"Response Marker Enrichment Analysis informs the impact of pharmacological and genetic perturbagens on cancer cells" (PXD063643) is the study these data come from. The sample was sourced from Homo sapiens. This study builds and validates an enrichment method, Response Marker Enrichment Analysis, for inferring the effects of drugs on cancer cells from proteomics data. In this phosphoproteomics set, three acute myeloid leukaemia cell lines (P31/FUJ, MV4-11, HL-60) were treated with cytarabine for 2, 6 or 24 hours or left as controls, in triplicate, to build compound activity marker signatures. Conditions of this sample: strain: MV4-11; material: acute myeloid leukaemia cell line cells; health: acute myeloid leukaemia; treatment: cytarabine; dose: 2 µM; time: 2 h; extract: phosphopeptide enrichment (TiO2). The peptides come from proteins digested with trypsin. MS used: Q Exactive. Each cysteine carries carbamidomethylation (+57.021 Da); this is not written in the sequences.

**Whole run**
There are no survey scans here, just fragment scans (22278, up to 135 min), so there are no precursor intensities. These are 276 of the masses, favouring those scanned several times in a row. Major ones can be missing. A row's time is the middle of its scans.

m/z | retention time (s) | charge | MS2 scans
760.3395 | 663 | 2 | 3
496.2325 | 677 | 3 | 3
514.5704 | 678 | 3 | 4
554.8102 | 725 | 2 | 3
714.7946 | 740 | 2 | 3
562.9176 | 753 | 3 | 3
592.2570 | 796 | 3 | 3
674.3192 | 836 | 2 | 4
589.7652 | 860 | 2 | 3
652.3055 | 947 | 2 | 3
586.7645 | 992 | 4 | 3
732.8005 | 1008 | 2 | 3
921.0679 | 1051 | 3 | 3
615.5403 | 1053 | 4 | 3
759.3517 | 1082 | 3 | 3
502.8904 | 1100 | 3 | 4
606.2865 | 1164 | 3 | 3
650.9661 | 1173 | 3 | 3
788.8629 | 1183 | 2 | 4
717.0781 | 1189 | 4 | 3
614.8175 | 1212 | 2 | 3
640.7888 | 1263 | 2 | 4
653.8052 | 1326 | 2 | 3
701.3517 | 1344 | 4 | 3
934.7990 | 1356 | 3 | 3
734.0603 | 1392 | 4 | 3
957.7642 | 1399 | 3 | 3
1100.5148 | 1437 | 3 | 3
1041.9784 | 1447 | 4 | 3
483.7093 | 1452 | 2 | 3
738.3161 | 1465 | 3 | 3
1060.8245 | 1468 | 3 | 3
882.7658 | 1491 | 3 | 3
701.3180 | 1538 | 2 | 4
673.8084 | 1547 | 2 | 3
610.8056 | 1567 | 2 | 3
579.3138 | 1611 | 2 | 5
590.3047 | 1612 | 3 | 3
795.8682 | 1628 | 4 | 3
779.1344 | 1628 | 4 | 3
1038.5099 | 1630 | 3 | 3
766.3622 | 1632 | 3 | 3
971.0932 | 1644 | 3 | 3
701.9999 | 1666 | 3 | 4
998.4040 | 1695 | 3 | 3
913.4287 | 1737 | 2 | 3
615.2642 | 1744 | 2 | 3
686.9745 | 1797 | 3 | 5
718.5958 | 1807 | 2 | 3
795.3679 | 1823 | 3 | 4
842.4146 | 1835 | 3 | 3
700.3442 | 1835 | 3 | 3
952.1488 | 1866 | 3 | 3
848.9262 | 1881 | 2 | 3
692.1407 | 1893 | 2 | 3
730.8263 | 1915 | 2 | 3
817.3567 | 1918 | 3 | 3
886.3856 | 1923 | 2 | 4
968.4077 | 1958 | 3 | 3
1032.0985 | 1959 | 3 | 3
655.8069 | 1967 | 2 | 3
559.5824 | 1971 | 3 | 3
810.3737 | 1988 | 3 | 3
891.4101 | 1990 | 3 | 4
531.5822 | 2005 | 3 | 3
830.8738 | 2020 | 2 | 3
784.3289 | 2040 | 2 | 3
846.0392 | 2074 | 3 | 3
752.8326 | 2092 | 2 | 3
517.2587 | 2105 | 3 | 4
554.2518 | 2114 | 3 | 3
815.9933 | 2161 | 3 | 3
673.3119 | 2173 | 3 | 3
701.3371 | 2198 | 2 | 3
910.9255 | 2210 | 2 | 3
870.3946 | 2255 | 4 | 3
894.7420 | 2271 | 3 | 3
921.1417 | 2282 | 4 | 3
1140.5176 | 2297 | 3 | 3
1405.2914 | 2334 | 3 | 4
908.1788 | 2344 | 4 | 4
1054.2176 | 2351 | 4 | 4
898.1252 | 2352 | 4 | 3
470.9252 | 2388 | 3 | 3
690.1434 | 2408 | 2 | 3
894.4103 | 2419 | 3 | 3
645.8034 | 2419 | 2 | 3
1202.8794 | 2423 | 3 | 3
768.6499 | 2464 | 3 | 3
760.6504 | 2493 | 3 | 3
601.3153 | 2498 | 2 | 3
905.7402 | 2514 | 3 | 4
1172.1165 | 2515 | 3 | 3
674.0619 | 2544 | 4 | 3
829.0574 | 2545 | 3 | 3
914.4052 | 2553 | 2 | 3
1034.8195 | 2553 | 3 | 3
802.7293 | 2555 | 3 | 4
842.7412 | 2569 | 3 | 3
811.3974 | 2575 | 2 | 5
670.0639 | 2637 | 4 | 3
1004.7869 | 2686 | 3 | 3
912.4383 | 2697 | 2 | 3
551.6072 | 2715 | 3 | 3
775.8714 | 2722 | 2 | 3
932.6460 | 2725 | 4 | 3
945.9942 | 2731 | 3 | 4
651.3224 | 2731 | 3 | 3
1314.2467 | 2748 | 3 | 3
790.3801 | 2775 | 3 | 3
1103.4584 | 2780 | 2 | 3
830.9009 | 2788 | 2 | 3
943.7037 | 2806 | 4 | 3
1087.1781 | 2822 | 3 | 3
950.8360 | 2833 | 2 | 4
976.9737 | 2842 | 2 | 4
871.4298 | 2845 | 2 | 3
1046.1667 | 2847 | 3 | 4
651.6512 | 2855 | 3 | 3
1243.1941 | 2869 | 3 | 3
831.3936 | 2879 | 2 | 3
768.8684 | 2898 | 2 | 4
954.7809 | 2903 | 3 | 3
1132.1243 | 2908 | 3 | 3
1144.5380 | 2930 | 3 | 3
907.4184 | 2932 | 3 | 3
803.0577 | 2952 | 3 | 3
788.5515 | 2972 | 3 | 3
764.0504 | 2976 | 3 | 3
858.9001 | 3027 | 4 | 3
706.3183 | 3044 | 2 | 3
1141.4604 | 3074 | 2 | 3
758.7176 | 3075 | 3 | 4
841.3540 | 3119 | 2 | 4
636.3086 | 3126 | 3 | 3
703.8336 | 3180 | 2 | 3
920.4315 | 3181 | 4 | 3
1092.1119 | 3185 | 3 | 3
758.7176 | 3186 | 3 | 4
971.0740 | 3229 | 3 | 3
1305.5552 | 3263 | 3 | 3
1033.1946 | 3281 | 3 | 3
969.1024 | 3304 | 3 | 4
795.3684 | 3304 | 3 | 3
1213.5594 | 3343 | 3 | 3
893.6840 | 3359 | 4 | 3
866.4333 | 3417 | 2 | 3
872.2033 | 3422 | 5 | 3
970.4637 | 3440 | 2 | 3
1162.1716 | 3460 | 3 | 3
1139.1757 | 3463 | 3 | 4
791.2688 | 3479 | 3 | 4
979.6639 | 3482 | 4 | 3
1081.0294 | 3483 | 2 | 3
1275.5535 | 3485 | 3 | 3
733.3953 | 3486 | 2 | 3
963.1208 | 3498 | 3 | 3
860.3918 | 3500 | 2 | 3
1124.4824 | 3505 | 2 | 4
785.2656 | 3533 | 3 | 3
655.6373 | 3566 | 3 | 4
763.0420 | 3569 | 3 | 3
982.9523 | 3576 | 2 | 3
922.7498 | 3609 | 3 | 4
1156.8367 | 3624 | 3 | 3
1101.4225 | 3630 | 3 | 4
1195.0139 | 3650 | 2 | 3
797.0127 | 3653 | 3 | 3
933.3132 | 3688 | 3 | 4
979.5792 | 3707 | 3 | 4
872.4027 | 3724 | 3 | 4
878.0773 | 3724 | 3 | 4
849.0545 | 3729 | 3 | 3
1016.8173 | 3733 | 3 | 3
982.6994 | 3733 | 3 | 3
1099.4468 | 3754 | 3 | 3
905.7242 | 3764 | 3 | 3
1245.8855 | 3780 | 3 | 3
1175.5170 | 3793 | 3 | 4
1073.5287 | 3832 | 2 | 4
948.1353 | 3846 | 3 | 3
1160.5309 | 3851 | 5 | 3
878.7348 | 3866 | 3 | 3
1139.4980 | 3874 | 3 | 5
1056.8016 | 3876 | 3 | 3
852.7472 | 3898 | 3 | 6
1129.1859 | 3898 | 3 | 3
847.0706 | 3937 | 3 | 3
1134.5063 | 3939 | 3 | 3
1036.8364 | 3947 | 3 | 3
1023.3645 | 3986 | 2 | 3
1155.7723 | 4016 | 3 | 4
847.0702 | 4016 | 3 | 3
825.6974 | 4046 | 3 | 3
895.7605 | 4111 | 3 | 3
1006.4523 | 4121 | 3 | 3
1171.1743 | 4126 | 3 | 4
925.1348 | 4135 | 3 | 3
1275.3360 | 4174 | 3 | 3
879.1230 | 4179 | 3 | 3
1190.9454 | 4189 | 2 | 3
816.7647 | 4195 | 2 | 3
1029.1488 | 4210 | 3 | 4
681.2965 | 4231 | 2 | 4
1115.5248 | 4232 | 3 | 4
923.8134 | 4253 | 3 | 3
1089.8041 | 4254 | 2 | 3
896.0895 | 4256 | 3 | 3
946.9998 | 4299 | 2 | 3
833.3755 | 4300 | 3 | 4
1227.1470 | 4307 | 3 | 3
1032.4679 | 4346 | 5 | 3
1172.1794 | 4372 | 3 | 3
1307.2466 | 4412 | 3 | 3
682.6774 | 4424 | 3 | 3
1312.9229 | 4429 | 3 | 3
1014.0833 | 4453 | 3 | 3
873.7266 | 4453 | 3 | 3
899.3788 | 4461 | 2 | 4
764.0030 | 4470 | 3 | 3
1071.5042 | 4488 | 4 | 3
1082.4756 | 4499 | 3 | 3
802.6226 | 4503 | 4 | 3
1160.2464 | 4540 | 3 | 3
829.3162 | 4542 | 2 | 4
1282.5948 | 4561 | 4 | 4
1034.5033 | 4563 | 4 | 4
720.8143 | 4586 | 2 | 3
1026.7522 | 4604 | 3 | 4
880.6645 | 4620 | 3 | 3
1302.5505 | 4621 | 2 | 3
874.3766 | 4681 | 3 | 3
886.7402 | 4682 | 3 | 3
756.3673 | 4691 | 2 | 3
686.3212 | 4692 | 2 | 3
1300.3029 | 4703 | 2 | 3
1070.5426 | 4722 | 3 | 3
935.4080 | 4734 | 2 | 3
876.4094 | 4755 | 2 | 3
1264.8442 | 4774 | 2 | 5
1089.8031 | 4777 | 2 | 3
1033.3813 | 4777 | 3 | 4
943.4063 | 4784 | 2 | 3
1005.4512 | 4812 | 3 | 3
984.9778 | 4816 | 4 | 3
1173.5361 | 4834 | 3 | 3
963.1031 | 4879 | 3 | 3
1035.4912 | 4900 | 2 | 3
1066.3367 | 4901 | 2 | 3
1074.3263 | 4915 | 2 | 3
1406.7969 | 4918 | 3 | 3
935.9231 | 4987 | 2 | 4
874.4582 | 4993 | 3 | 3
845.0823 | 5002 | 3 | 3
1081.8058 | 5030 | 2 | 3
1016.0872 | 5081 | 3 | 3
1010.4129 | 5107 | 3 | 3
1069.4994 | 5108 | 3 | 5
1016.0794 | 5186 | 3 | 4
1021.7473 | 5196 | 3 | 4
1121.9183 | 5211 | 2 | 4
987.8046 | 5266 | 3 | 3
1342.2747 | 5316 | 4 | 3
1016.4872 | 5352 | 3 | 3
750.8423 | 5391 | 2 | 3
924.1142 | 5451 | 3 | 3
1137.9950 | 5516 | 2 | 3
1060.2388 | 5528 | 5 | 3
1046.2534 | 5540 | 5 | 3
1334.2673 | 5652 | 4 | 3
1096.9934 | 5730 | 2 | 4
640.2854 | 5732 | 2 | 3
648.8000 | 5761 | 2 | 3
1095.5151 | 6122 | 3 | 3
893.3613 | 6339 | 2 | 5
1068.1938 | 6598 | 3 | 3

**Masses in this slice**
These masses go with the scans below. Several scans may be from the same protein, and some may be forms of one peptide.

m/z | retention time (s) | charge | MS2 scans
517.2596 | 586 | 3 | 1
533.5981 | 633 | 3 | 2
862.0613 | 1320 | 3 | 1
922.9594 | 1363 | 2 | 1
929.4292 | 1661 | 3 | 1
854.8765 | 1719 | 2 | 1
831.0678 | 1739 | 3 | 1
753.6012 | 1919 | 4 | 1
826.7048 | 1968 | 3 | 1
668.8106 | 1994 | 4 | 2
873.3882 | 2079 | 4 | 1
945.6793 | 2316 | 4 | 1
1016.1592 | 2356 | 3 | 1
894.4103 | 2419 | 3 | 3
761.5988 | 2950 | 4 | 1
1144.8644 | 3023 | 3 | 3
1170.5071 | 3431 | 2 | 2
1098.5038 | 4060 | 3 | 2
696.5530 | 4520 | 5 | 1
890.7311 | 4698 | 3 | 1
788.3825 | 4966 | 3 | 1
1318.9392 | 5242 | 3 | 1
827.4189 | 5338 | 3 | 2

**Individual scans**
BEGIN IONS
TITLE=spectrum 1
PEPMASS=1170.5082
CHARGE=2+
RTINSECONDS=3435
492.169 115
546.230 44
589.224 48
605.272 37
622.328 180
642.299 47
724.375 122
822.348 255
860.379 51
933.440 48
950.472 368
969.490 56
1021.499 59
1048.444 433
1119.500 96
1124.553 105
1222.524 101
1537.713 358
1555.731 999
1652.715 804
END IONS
Ions assigned: b_5 492.169, b_6 589.224, int(PASMFA) 605.272, y_8-H3PO4 724.375, y_8 822.348, y_10-H3PO4 950.472, y_11-H3PO4 1021.499, y_10 1048.444, y_11 1119.500, y_16 1652.715
Rank 1: SAMDSPVPASMFAPEPSS[Phospho]PGAAR
Estimated confidence: more likely than not
Also possible: SAMDSPVPASMFAPEPS[Phospho]SPGAAR - less likely
From: GTP-binding protein 1 (GTPBP1, O00178)

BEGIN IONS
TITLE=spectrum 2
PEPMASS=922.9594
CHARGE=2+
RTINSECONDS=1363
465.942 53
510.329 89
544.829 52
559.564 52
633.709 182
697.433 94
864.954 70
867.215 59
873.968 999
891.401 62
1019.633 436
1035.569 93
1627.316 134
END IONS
Ions assigned: y_9++ 510.329, y_10-H3PO4++ 544.829, y_6 697.433, prec-H3PO4++ 873.968, y_9 1019.633
Rank 1: VGMADANS[Phospho]PPKPLSKPR
Estimated confidence: about even
From: DNA (cytosine-5)-methyltransferase 1 (DNMT1, P26358), if the peptide is right

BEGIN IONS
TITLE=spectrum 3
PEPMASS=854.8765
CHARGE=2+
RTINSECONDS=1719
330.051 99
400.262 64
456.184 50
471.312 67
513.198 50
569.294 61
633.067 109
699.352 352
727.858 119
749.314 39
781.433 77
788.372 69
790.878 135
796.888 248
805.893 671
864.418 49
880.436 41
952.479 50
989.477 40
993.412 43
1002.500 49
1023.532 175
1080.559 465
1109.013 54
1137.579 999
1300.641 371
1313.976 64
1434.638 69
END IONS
Ions assigned: y_3 400.262, y_11++ 569.294, y_13++ 699.352, y_14++ 727.858, y_6 781.433, prec-H3PO4++ 805.893, b_11-H3PO4 993.412, y_9 1023.532, y_10 1080.559, y_11 1137.579, y_12 1300.641
Rank 1: SS[Phospho]GPYGGGGQYFAKPR
Estimated confidence: more likely than not
Also possible: S[Phospho]SGPYGGGGQYFAKPR - less likely
From: Heterogeneous nuclear ribonucleoprotein A1 (HNRNPA1, P09651)

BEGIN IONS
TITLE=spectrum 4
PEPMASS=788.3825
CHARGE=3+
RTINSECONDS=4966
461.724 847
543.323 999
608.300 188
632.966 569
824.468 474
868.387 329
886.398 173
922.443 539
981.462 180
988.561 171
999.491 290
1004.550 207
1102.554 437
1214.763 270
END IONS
Ions assigned: y_8++ 461.724, y_5 543.323, y_8-H3PO4 824.468, b_7-H2O 868.387, b_7 886.398, y_8 922.443, b_8-H2O 981.462, b_8 999.491
Rank 1: FPLDYYSIPFPTPTT[Phospho]PLTGR
Estimated confidence: about even
Also possible: FPLDYYSIPFPTPT[Phospho]TPLTGR - less likely
From: Ubiquitin-associated protein 2-like (UBAP2L, Q14157), if the peptide is right

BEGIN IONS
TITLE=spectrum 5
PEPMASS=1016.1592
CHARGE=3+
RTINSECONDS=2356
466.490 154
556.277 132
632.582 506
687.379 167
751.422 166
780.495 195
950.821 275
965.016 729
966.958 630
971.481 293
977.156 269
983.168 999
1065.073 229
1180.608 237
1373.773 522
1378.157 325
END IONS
Ions assigned: y_13++ 687.379, y_14++ 751.422, y_19++ 965.016, prec-H3PO4+++ 983.168, y_21++ 1065.073, y_13 1373.773
Rank 1: KYS[Phospho]EVDDSLPSGGEKPSKNETGLLSSIK via the M+1 peak
Estimated confidence: less likely
Also possible: KY[Phospho]SEVDDSLPSGGEKPSKNETGLLSSIK via the M+1 peak - less likely
From: CTD small phosphatase-like protein 2 (CTDSPL2, Q05D32), if the peptide is right

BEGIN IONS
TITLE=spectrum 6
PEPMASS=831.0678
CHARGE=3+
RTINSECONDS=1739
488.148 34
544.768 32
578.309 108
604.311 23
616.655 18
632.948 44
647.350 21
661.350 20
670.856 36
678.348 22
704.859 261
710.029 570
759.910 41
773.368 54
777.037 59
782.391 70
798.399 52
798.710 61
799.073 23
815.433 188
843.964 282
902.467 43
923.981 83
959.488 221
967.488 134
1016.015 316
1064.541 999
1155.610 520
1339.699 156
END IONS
Ions assigned: y_12++ 647.350, y_20+++ 710.029, y_14++ 759.910, y_16++ 843.964, y_17++ 923.981, y_18++ 967.488, y_19++ 1016.015, y_20++ 1064.541
Rank 1: S[Phospho]PVPPSCPAPQPRPPPPPPPGER
Estimated confidence: highly likely
From: TANK-binding kinase 1-binding protein 1 (TBKBP1, A7MCY6)

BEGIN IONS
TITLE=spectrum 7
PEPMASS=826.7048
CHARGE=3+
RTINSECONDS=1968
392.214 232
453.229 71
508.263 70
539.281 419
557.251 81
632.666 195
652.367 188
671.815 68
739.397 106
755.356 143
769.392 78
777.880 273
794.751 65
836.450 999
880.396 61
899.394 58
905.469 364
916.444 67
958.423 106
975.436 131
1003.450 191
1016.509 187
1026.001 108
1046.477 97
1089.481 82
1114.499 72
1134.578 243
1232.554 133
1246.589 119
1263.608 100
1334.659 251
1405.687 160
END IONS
Ions assigned: y_4 392.214, y_5 539.281, y_10-H2O++ 557.251, y_6 652.367, y_7 739.397, y_8 836.450, y_9-H3PO4 905.469, b_9 975.436, y_9 1003.450, b_10 1046.477, y_11-H3PO4 1134.578, y_11 1232.554, y_13-H3PO4 1334.659, y_14-H3PO4 1405.687
Rank 1: NSESESNKVAAETQS[Phospho]PSLFGSTK
Estimated confidence: highly likely
From: Nuclear pore complex protein Nup50 (NUP50, Q9UKX7)

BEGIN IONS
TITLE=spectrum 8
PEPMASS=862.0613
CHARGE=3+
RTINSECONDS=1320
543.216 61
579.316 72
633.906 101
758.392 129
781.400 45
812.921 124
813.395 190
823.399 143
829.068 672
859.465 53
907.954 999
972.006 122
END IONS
Ions assigned: b_8-H3PO4 543.216, y_11++ 579.316, y_15++ 758.392, prec-H3PO4+++ 829.068, y_8 859.465, y_18++ 907.954, y_19++ 972.006
Rank 1: GS[Phospho]SGGSGAKPSDAASEAARPATSTLNR via the M+1 peak
Estimated confidence: less likely
Also possible: GSS[Phospho]GGSGAKPSDAASEAARPATSTLNR via the M+1 peak - less likely; GSSGGS[Phospho]GAKPSDAASEAARPATSTLNR via the M+1 peak - less likely
From: Eukaryotic translation initiation factor 4 gamma 1 (EIF4G1, Q04637), if the peptide is right

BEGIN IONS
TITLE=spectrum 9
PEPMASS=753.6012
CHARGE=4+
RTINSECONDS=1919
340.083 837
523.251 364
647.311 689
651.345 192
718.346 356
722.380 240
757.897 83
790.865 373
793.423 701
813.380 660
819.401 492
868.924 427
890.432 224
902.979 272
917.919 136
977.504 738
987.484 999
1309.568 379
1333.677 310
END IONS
Ions assigned: int(PGPAEA) 523.251, y_5 647.311, y_6 718.346, b_8 722.380, y_16-H3PO4++ 790.865, b_9 793.423, y_7 819.401, y_8 890.432, b_11 977.504, y_9 987.484, b_15 1333.677
Rank 1: AAKPGPAEAPSPTASPSGDAS[Phospho]PPATAPYDPR
Estimated confidence: more likely than not
Also possible: AAKPGPAEAPSPTASPS[Phospho]GDASPPATAPYDPR - less likely
From: Zinc finger CCCH domain-containing protein 4 (ZC3H4, Q9UPT8)

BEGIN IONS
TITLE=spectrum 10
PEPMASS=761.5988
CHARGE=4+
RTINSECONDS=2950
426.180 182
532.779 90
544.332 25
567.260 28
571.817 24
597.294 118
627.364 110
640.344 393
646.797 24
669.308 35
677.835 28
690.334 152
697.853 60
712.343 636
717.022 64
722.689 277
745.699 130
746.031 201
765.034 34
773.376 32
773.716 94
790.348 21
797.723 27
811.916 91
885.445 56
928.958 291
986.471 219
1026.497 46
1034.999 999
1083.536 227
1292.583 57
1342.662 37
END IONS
Ions assigned: y_9++ 571.817, y_10++ 640.344, y_17+++ 690.334, y_11++ 697.853, y_18+++ 722.689, y_13++ 811.916, y_14++ 885.445, y_15++ 928.958, y_16++ 986.471, y_17-NH3++ 1026.497, y_17++ 1034.999, y_18++ 1083.536
Rank 1: DFYLATS[Phospho]PPDSFLDDHHLTRPHPER
Estimated confidence: about even
Also possible: DFY[Phospho]LATSPPDSFLDDHHLTRPHPER - less likely; DFYLAT[Phospho]SPPDSFLDDHHLTRPHPER - less likely
From: 5'-AMP-activated protein kinase catalytic subunit alpha-1 (PRKAA1, Q13131)

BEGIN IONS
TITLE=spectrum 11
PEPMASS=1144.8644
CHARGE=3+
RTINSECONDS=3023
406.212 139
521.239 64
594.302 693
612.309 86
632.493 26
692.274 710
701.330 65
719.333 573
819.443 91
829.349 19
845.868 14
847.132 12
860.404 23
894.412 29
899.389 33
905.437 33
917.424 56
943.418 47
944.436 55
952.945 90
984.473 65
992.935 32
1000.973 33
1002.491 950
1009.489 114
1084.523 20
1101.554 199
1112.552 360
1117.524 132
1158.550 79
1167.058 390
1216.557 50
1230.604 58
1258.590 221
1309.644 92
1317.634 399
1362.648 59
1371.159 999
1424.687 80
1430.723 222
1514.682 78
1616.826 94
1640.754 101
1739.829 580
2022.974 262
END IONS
Ions assigned: nothing assigned
Rank 1: no reliable match

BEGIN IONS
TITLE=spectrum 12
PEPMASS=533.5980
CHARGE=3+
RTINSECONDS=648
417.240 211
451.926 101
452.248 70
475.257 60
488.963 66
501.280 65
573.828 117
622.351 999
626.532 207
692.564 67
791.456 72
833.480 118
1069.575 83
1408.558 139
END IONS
Ions assigned: b_7++ 417.240, b_9++ 501.280, b_7 833.480
Rank 1: IVS[Phospho]AILRAPS[Phospho]AQGR
Estimated confidence: about even
From: Olfactory receptor 1P1 (OR1P1, Q8NH06), if the peptide is right

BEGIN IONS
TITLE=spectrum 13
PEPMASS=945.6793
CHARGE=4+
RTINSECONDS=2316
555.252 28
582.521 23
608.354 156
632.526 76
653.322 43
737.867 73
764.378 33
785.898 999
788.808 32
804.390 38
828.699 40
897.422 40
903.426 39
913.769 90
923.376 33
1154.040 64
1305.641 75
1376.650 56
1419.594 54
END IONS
Ions assigned: b_7-H2O 555.252, y_6 608.354, y_13++ 653.322, y_16++ 785.898, y_13 1305.641
Rank 1: AGQGTSAPPEAS[Phospho]PTAAPESSTSFPPAPTSGMSHPPPAAR
Estimated confidence: less likely
Also possible: AGQGTS[Phospho]APPEASPTAAPESSTSFPPAPTSGMSHPPPAAR - less likely
From: UV excision repair protein RAD23 homolog A (RAD23A, P54725), if the peptide is right

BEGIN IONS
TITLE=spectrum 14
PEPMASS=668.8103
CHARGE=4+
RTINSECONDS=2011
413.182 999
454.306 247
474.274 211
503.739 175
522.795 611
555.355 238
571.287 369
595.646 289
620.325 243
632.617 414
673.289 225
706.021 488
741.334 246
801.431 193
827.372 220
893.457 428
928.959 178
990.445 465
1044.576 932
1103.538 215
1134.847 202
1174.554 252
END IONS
Ions assigned: y_4 454.306, y_9++ 474.274, y_10++ 522.795, y_5 555.355, y_16+++ 595.646, y_19+++ 706.021, int(PSHQQY) 741.334, y_10 1044.576
Rank 1: EYS[Phospho]PPYAPSHQQYPPSHATPLPK
Estimated confidence: less likely
Also possible: EYSPPY[Phospho]APSHQQYPPSHATPLPK - less likely; EY[Phospho]SPPYAPSHQQYPPSHATPLPK - less likely; EYSPPYAPS[Phospho]HQQYPPSHATPLPK - less likely
From: Zinc finger CCCH domain-containing protein 4 (ZC3H4, Q9UPT8), if the peptide is right

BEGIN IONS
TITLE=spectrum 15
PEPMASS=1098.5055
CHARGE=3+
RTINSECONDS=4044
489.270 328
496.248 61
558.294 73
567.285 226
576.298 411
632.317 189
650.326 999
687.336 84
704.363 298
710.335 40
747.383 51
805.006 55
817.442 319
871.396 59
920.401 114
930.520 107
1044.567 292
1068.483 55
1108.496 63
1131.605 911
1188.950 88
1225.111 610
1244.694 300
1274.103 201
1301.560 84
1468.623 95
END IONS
Ions assigned: y_5 489.270, b_5 496.248, y_6-H2O 558.294, b_6 567.285, y_6 576.298, b_7-H3PO4 650.326, y_7-NH3 687.336, y_7 704.363, b_8-H3PO4 747.383, y_8 817.442, y_9 930.520, y_10 1044.567, b_11-H3PO4 1108.496, y_11 1131.605, y_12 1244.694
Rank 1: HSVTAAT[Phospho]PPPS[Phospho]PTSGESGDLLSNLLQSPSSAK
Estimated confidence: about even
Also possible: HSVTAAT[Phospho]PPPSPTSGES[Phospho]GDLLSNLLQSPSSAK - less likely; HSVTAAT[Phospho]PPPSPTS[Phospho]GESGDLLSNLLQSPSSAK - less likely
From: Exportin-6 (XPO6, Q96QU8), if the peptide is right

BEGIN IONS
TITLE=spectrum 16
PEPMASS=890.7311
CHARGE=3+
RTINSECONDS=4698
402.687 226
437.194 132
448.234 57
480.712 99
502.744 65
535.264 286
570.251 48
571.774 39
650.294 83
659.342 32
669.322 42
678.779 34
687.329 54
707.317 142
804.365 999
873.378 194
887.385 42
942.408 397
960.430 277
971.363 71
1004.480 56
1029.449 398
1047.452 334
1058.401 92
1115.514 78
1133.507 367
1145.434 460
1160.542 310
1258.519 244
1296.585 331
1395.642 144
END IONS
Ions assigned: y_7++ 402.687, y_8-H3PO4++ 437.194, y_3 448.234, y_9-H3PO4++ 480.712, y_4 535.264, b_7-H2O 570.251, y_5 650.294, b_8-H2O 669.322, b_8 687.329, y_6 707.317, y_7 804.365, y_8-H3PO4 873.378, y_9-H3PO4 960.430, y_8 971.363, y_10-H3PO4 1047.452, y_9 1058.401, y_10 1145.434, y_11-H3PO4 1160.542, y_11 1258.519
Rank 1: SESGGLGVSM[Oxidation]VEYVLSSS[Phospho]PGDSCLR via the M+1 peak
Estimated confidence: highly likely
From: Pumilio homolog 1 (PUM1, Q14671)

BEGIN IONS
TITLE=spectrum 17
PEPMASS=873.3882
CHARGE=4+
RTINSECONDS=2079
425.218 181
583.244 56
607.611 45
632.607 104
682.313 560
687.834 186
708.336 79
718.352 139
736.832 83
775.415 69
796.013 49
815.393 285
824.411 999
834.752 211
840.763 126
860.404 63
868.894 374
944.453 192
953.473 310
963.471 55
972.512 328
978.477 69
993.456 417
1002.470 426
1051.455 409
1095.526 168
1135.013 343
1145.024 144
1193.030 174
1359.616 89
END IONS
Ions assigned: int(PAQQ) 425.218, b_7 583.244, b_8 682.313, y_15-NH3++ 860.404, y_15++ 868.894, y_9 972.512, b_11 978.477, y_18-H3PO4++ 1002.470, y_18++ 1051.455, y_21++ 1193.030
Rank 1: GGQGDPAVPAQQPADPST[Phospho]PERQSS[Phospho]PSGSEQLVR
Estimated confidence: less likely
Also possible: GGQGDPAVPAQQPADPST[Phospho]PERQS[Phospho]SPSGSEQLVR - less likely; GGQGDPAVPAQQPADPS[Phospho]TPERQSS[Phospho]PSGSEQLVR - less likely
From: Zinc finger protein 185 (ZNF185, O15231), if the peptide is right

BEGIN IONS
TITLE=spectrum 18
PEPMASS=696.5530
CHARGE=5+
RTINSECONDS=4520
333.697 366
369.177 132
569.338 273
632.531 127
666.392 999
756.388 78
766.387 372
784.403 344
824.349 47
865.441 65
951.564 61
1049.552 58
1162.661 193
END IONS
Ions assigned: y_6++ 333.697, int(PAEA) 369.177, y_5 569.338, y_6 666.392, b_7-H2O 766.387, b_7 784.403, y_11 1162.661
Rank 1: HAPTYTIPLS[Phospho]PVLS[Phospho]PTLPAEAPTAQVPPSLPR
Estimated confidence: about even
Also possible: HAPTYTIPLS[Phospho]PVLSPT[Phospho]LPAEAPTAQVPPSLPR - less likely
From: mRNA-decapping enzyme 1A (DCP1A, Q9NPI6), if the peptide is right

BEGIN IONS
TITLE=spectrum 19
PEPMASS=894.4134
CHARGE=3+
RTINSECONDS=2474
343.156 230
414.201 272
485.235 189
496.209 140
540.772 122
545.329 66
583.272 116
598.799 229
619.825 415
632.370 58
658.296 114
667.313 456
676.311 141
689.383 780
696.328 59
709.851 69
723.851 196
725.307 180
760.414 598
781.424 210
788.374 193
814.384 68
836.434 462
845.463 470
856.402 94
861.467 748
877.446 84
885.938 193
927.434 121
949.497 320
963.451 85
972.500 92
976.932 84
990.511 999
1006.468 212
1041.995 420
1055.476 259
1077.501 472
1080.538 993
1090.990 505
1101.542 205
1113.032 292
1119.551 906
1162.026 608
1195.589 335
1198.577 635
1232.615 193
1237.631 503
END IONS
Ions assigned: b_9++ 540.772, y_5 545.329, b_12-H3PO4++ 676.311, y_7 689.383, b_12++ 725.307, y_8 760.414, y_9 861.467, b_8 949.497, y_10-H2O 972.500, y_10 990.511, b_9 1080.538, y_11-H2O 1101.542, y_11 1119.551
Rank 1: KSFSKEELMS[Phospho]SDLEETAGSTSIPK
Estimated confidence: about even
Also possible: KSFSKEELMSS[Phospho]DLEETAGSTSIPK - about even
From: Nucleolar protein 56 (NOP56, O00567)

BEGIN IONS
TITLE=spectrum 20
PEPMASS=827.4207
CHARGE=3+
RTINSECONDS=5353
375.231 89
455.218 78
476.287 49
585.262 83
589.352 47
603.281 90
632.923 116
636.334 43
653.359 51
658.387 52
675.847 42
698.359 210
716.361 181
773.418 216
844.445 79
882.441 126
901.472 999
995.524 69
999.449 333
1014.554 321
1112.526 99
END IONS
Ions assigned: y_3 375.231, b_4-NH3 455.218, y_4 476.287, b_5-H2O 585.262, b_5 603.281, int(PSILNQ) 653.359, y_6-H3PO4 658.387, b_6-H2O 698.359, b_6 716.361, y_7-H3PO4 773.418, y_8-H3PO4 844.445, b_8-H2O 882.441, y_9-H3PO4 901.472, b_9-H2O 995.524, y_9 999.449, y_10-H3PO4 1014.554, y_10 1112.526
Rank 1: QLTEMLPSILNQLGADS[Phospho]LTSLR
Estimated confidence: more likely than not
Also possible: QLTEMLPSILNQLGADSLT[Phospho]SLR - less likely; QLTEMLPSILNQLGADSLTS[Phospho]LR - less likely
From: Transcription factor BTF3 (BTF3, P20290)

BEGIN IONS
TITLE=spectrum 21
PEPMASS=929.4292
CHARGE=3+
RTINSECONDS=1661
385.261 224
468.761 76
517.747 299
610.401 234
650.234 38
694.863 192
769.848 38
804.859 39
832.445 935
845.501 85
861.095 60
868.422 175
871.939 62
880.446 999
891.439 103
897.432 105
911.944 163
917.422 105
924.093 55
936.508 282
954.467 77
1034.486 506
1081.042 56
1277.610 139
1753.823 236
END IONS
Ions assigned: nothing assigned
Rank 1: unknown

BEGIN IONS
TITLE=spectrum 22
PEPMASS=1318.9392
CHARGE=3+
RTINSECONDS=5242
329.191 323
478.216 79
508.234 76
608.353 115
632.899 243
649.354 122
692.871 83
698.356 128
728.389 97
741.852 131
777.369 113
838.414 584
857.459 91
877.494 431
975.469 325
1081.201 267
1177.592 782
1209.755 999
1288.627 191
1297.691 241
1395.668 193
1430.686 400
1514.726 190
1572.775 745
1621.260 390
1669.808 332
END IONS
Ions assigned: y_3 329.191, y_6-H3PO4 608.353, y_13-H3PO4++ 649.354, y_14-H3PO4++ 692.871, y_13++ 698.356, y_15-H3PO4++ 728.389, y_14++ 741.852, y_15++ 777.369, y_9-H3PO4 877.494, y_9 975.469, y_24-NH3++ 1288.627, y_13-H3PO4 1297.691, y_13 1395.668, y_27-H3PO4++ 1430.686, y_29++ 1621.260, y_30++ 1669.808
Rank 1: [Gln->pyro-Glu]-QIQPS[Phospho]PPWSYDQSYQYLGSIASPSVHPATPIS[Phospho]PGR
Estimated confidence: more likely than not
Also possible: [Gln->pyro-Glu]-QIQPS[Phospho]PPWSYDQSYQYLGSIASPSVHPAT[Phospho]PISPGR - less likely
From: Runt-related transcription factor 1 (RUNX1, Q01196), if the peptide is right

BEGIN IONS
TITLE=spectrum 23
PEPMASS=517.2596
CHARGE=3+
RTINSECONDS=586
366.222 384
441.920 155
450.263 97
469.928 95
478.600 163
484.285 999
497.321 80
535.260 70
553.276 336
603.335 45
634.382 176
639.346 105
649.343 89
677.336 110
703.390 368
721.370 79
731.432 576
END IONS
Ions assigned: y_6++ 366.222, y_8++ 450.263, y_4 497.321, b_5-H3PO4 553.276, y_5 634.382, b_7-H3PO4 721.370, y_6 731.432
Rank 1: ERPTS[Phospho]PAPHRPPK
Estimated confidence: more likely than not
Also possible: ERPT[Phospho]SPAPHRPPK - less likely
From: NAD-dependent protein deacylase sirtuin-6 (SIRT6, Q8N6T7)

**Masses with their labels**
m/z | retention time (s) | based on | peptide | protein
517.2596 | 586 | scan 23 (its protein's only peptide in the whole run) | ERPTS[Phospho]PAPHRPPK (site uncertain) | SIRT6 (rests on one peptide)
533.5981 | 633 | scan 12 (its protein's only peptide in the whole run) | IVS[Phospho]AILRAPS[Phospho]AQGR (uncertain) | OR1P1, if the peptide is right (rests on one peptide)
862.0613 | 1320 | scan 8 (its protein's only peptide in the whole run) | GS[Phospho]SGGSGAKPSDAASEAARPATSTLNR via the M+1 peak (only a guess) | EIF4G1, if the peptide is right (rests on one peptide)
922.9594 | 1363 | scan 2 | VGMADANS[Phospho]PPKPLSKPR (uncertain) | DNMT1, if the peptide is right
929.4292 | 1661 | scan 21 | unknown | -
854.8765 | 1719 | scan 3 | SS[Phospho]GPYGGGGQYFAKPR (site uncertain) | HNRNPA1
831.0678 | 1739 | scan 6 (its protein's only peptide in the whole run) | S[Phospho]PVPPSCPAPQPRPPPPPPPGER | TBKBP1 (rests on one peptide)
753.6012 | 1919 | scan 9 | AAKPGPAEAPSPTASPSGDAS[Phospho]PPATAPYDPR (site uncertain) | ZC3H4
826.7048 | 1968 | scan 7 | NSESESNKVAAETQS[Phospho]PSLFGSTK | NUP50
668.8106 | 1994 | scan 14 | EYS[Phospho]PPYAPSHQQYPPSHATPLPK (only a guess) | ZC3H4, if the peptide is right
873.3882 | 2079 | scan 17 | GGQGDPAVPAQQPADPST[Phospho]PERQSS[Phospho]PSGSEQLVR (only a guess) | ZNF185, if the peptide is right
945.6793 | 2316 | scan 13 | AGQGTSAPPEAS[Phospho]PTAAPESSTSFPPAPTSGMSHPPPAAR (only a guess) | RAD23A, if the peptide is right
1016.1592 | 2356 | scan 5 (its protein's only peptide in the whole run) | KYS[Phospho]EVDDSLPSGGEKPSKNETGLLSSIK via the M+1 peak (only a guess) | CTDSPL2, if the peptide is right (rests on one peptide)
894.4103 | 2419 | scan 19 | KSFSKEELMS[Phospho]SDLEETAGSTSIPK (site uncertain) | NOP56
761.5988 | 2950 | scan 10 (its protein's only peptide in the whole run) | DFYLATS[Phospho]PPDSFLDDHHLTRPHPER (site uncertain) | PRKAA1 (rests on one peptide)
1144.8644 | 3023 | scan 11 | unknown | -
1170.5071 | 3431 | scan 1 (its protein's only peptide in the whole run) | SAMDSPVPASMFAPEPSS[Phospho]PGAAR (site uncertain) | GTPBP1 (rests on one peptide)
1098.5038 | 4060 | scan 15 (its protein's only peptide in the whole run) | HSVTAAT[Phospho]PPPS[Phospho]PTSGESGDLLSNLLQSPSSAK (uncertain) | XPO6, if the peptide is right (rests on one peptide)
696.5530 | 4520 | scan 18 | HAPTYTIPLS[Phospho]PVLS[Phospho]PTLPAEAPTAQVPPSLPR (only a guess) | DCP1A, if the peptide is right
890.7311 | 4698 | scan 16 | SESGGLGVSM[Oxidation]VEYVLSSS[Phospho]PGDSCLR via the M+1 peak | PUM1
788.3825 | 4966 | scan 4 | FPLDYYSIPFPTPTT[Phospho]PLTGR (only a guess) | UBAP2L, if the peptide is right
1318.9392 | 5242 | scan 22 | [Gln->pyro-Glu]-QIQPS[Phospho]PPWSYDQSYQYLGSIASPSVHPATPIS[Phospho]PGR (uncertain) | RUNX1, if the peptide is right
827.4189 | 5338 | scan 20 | QLTEMLPSILNQLGADS[Phospho]LTSLR (site uncertain) | BTF3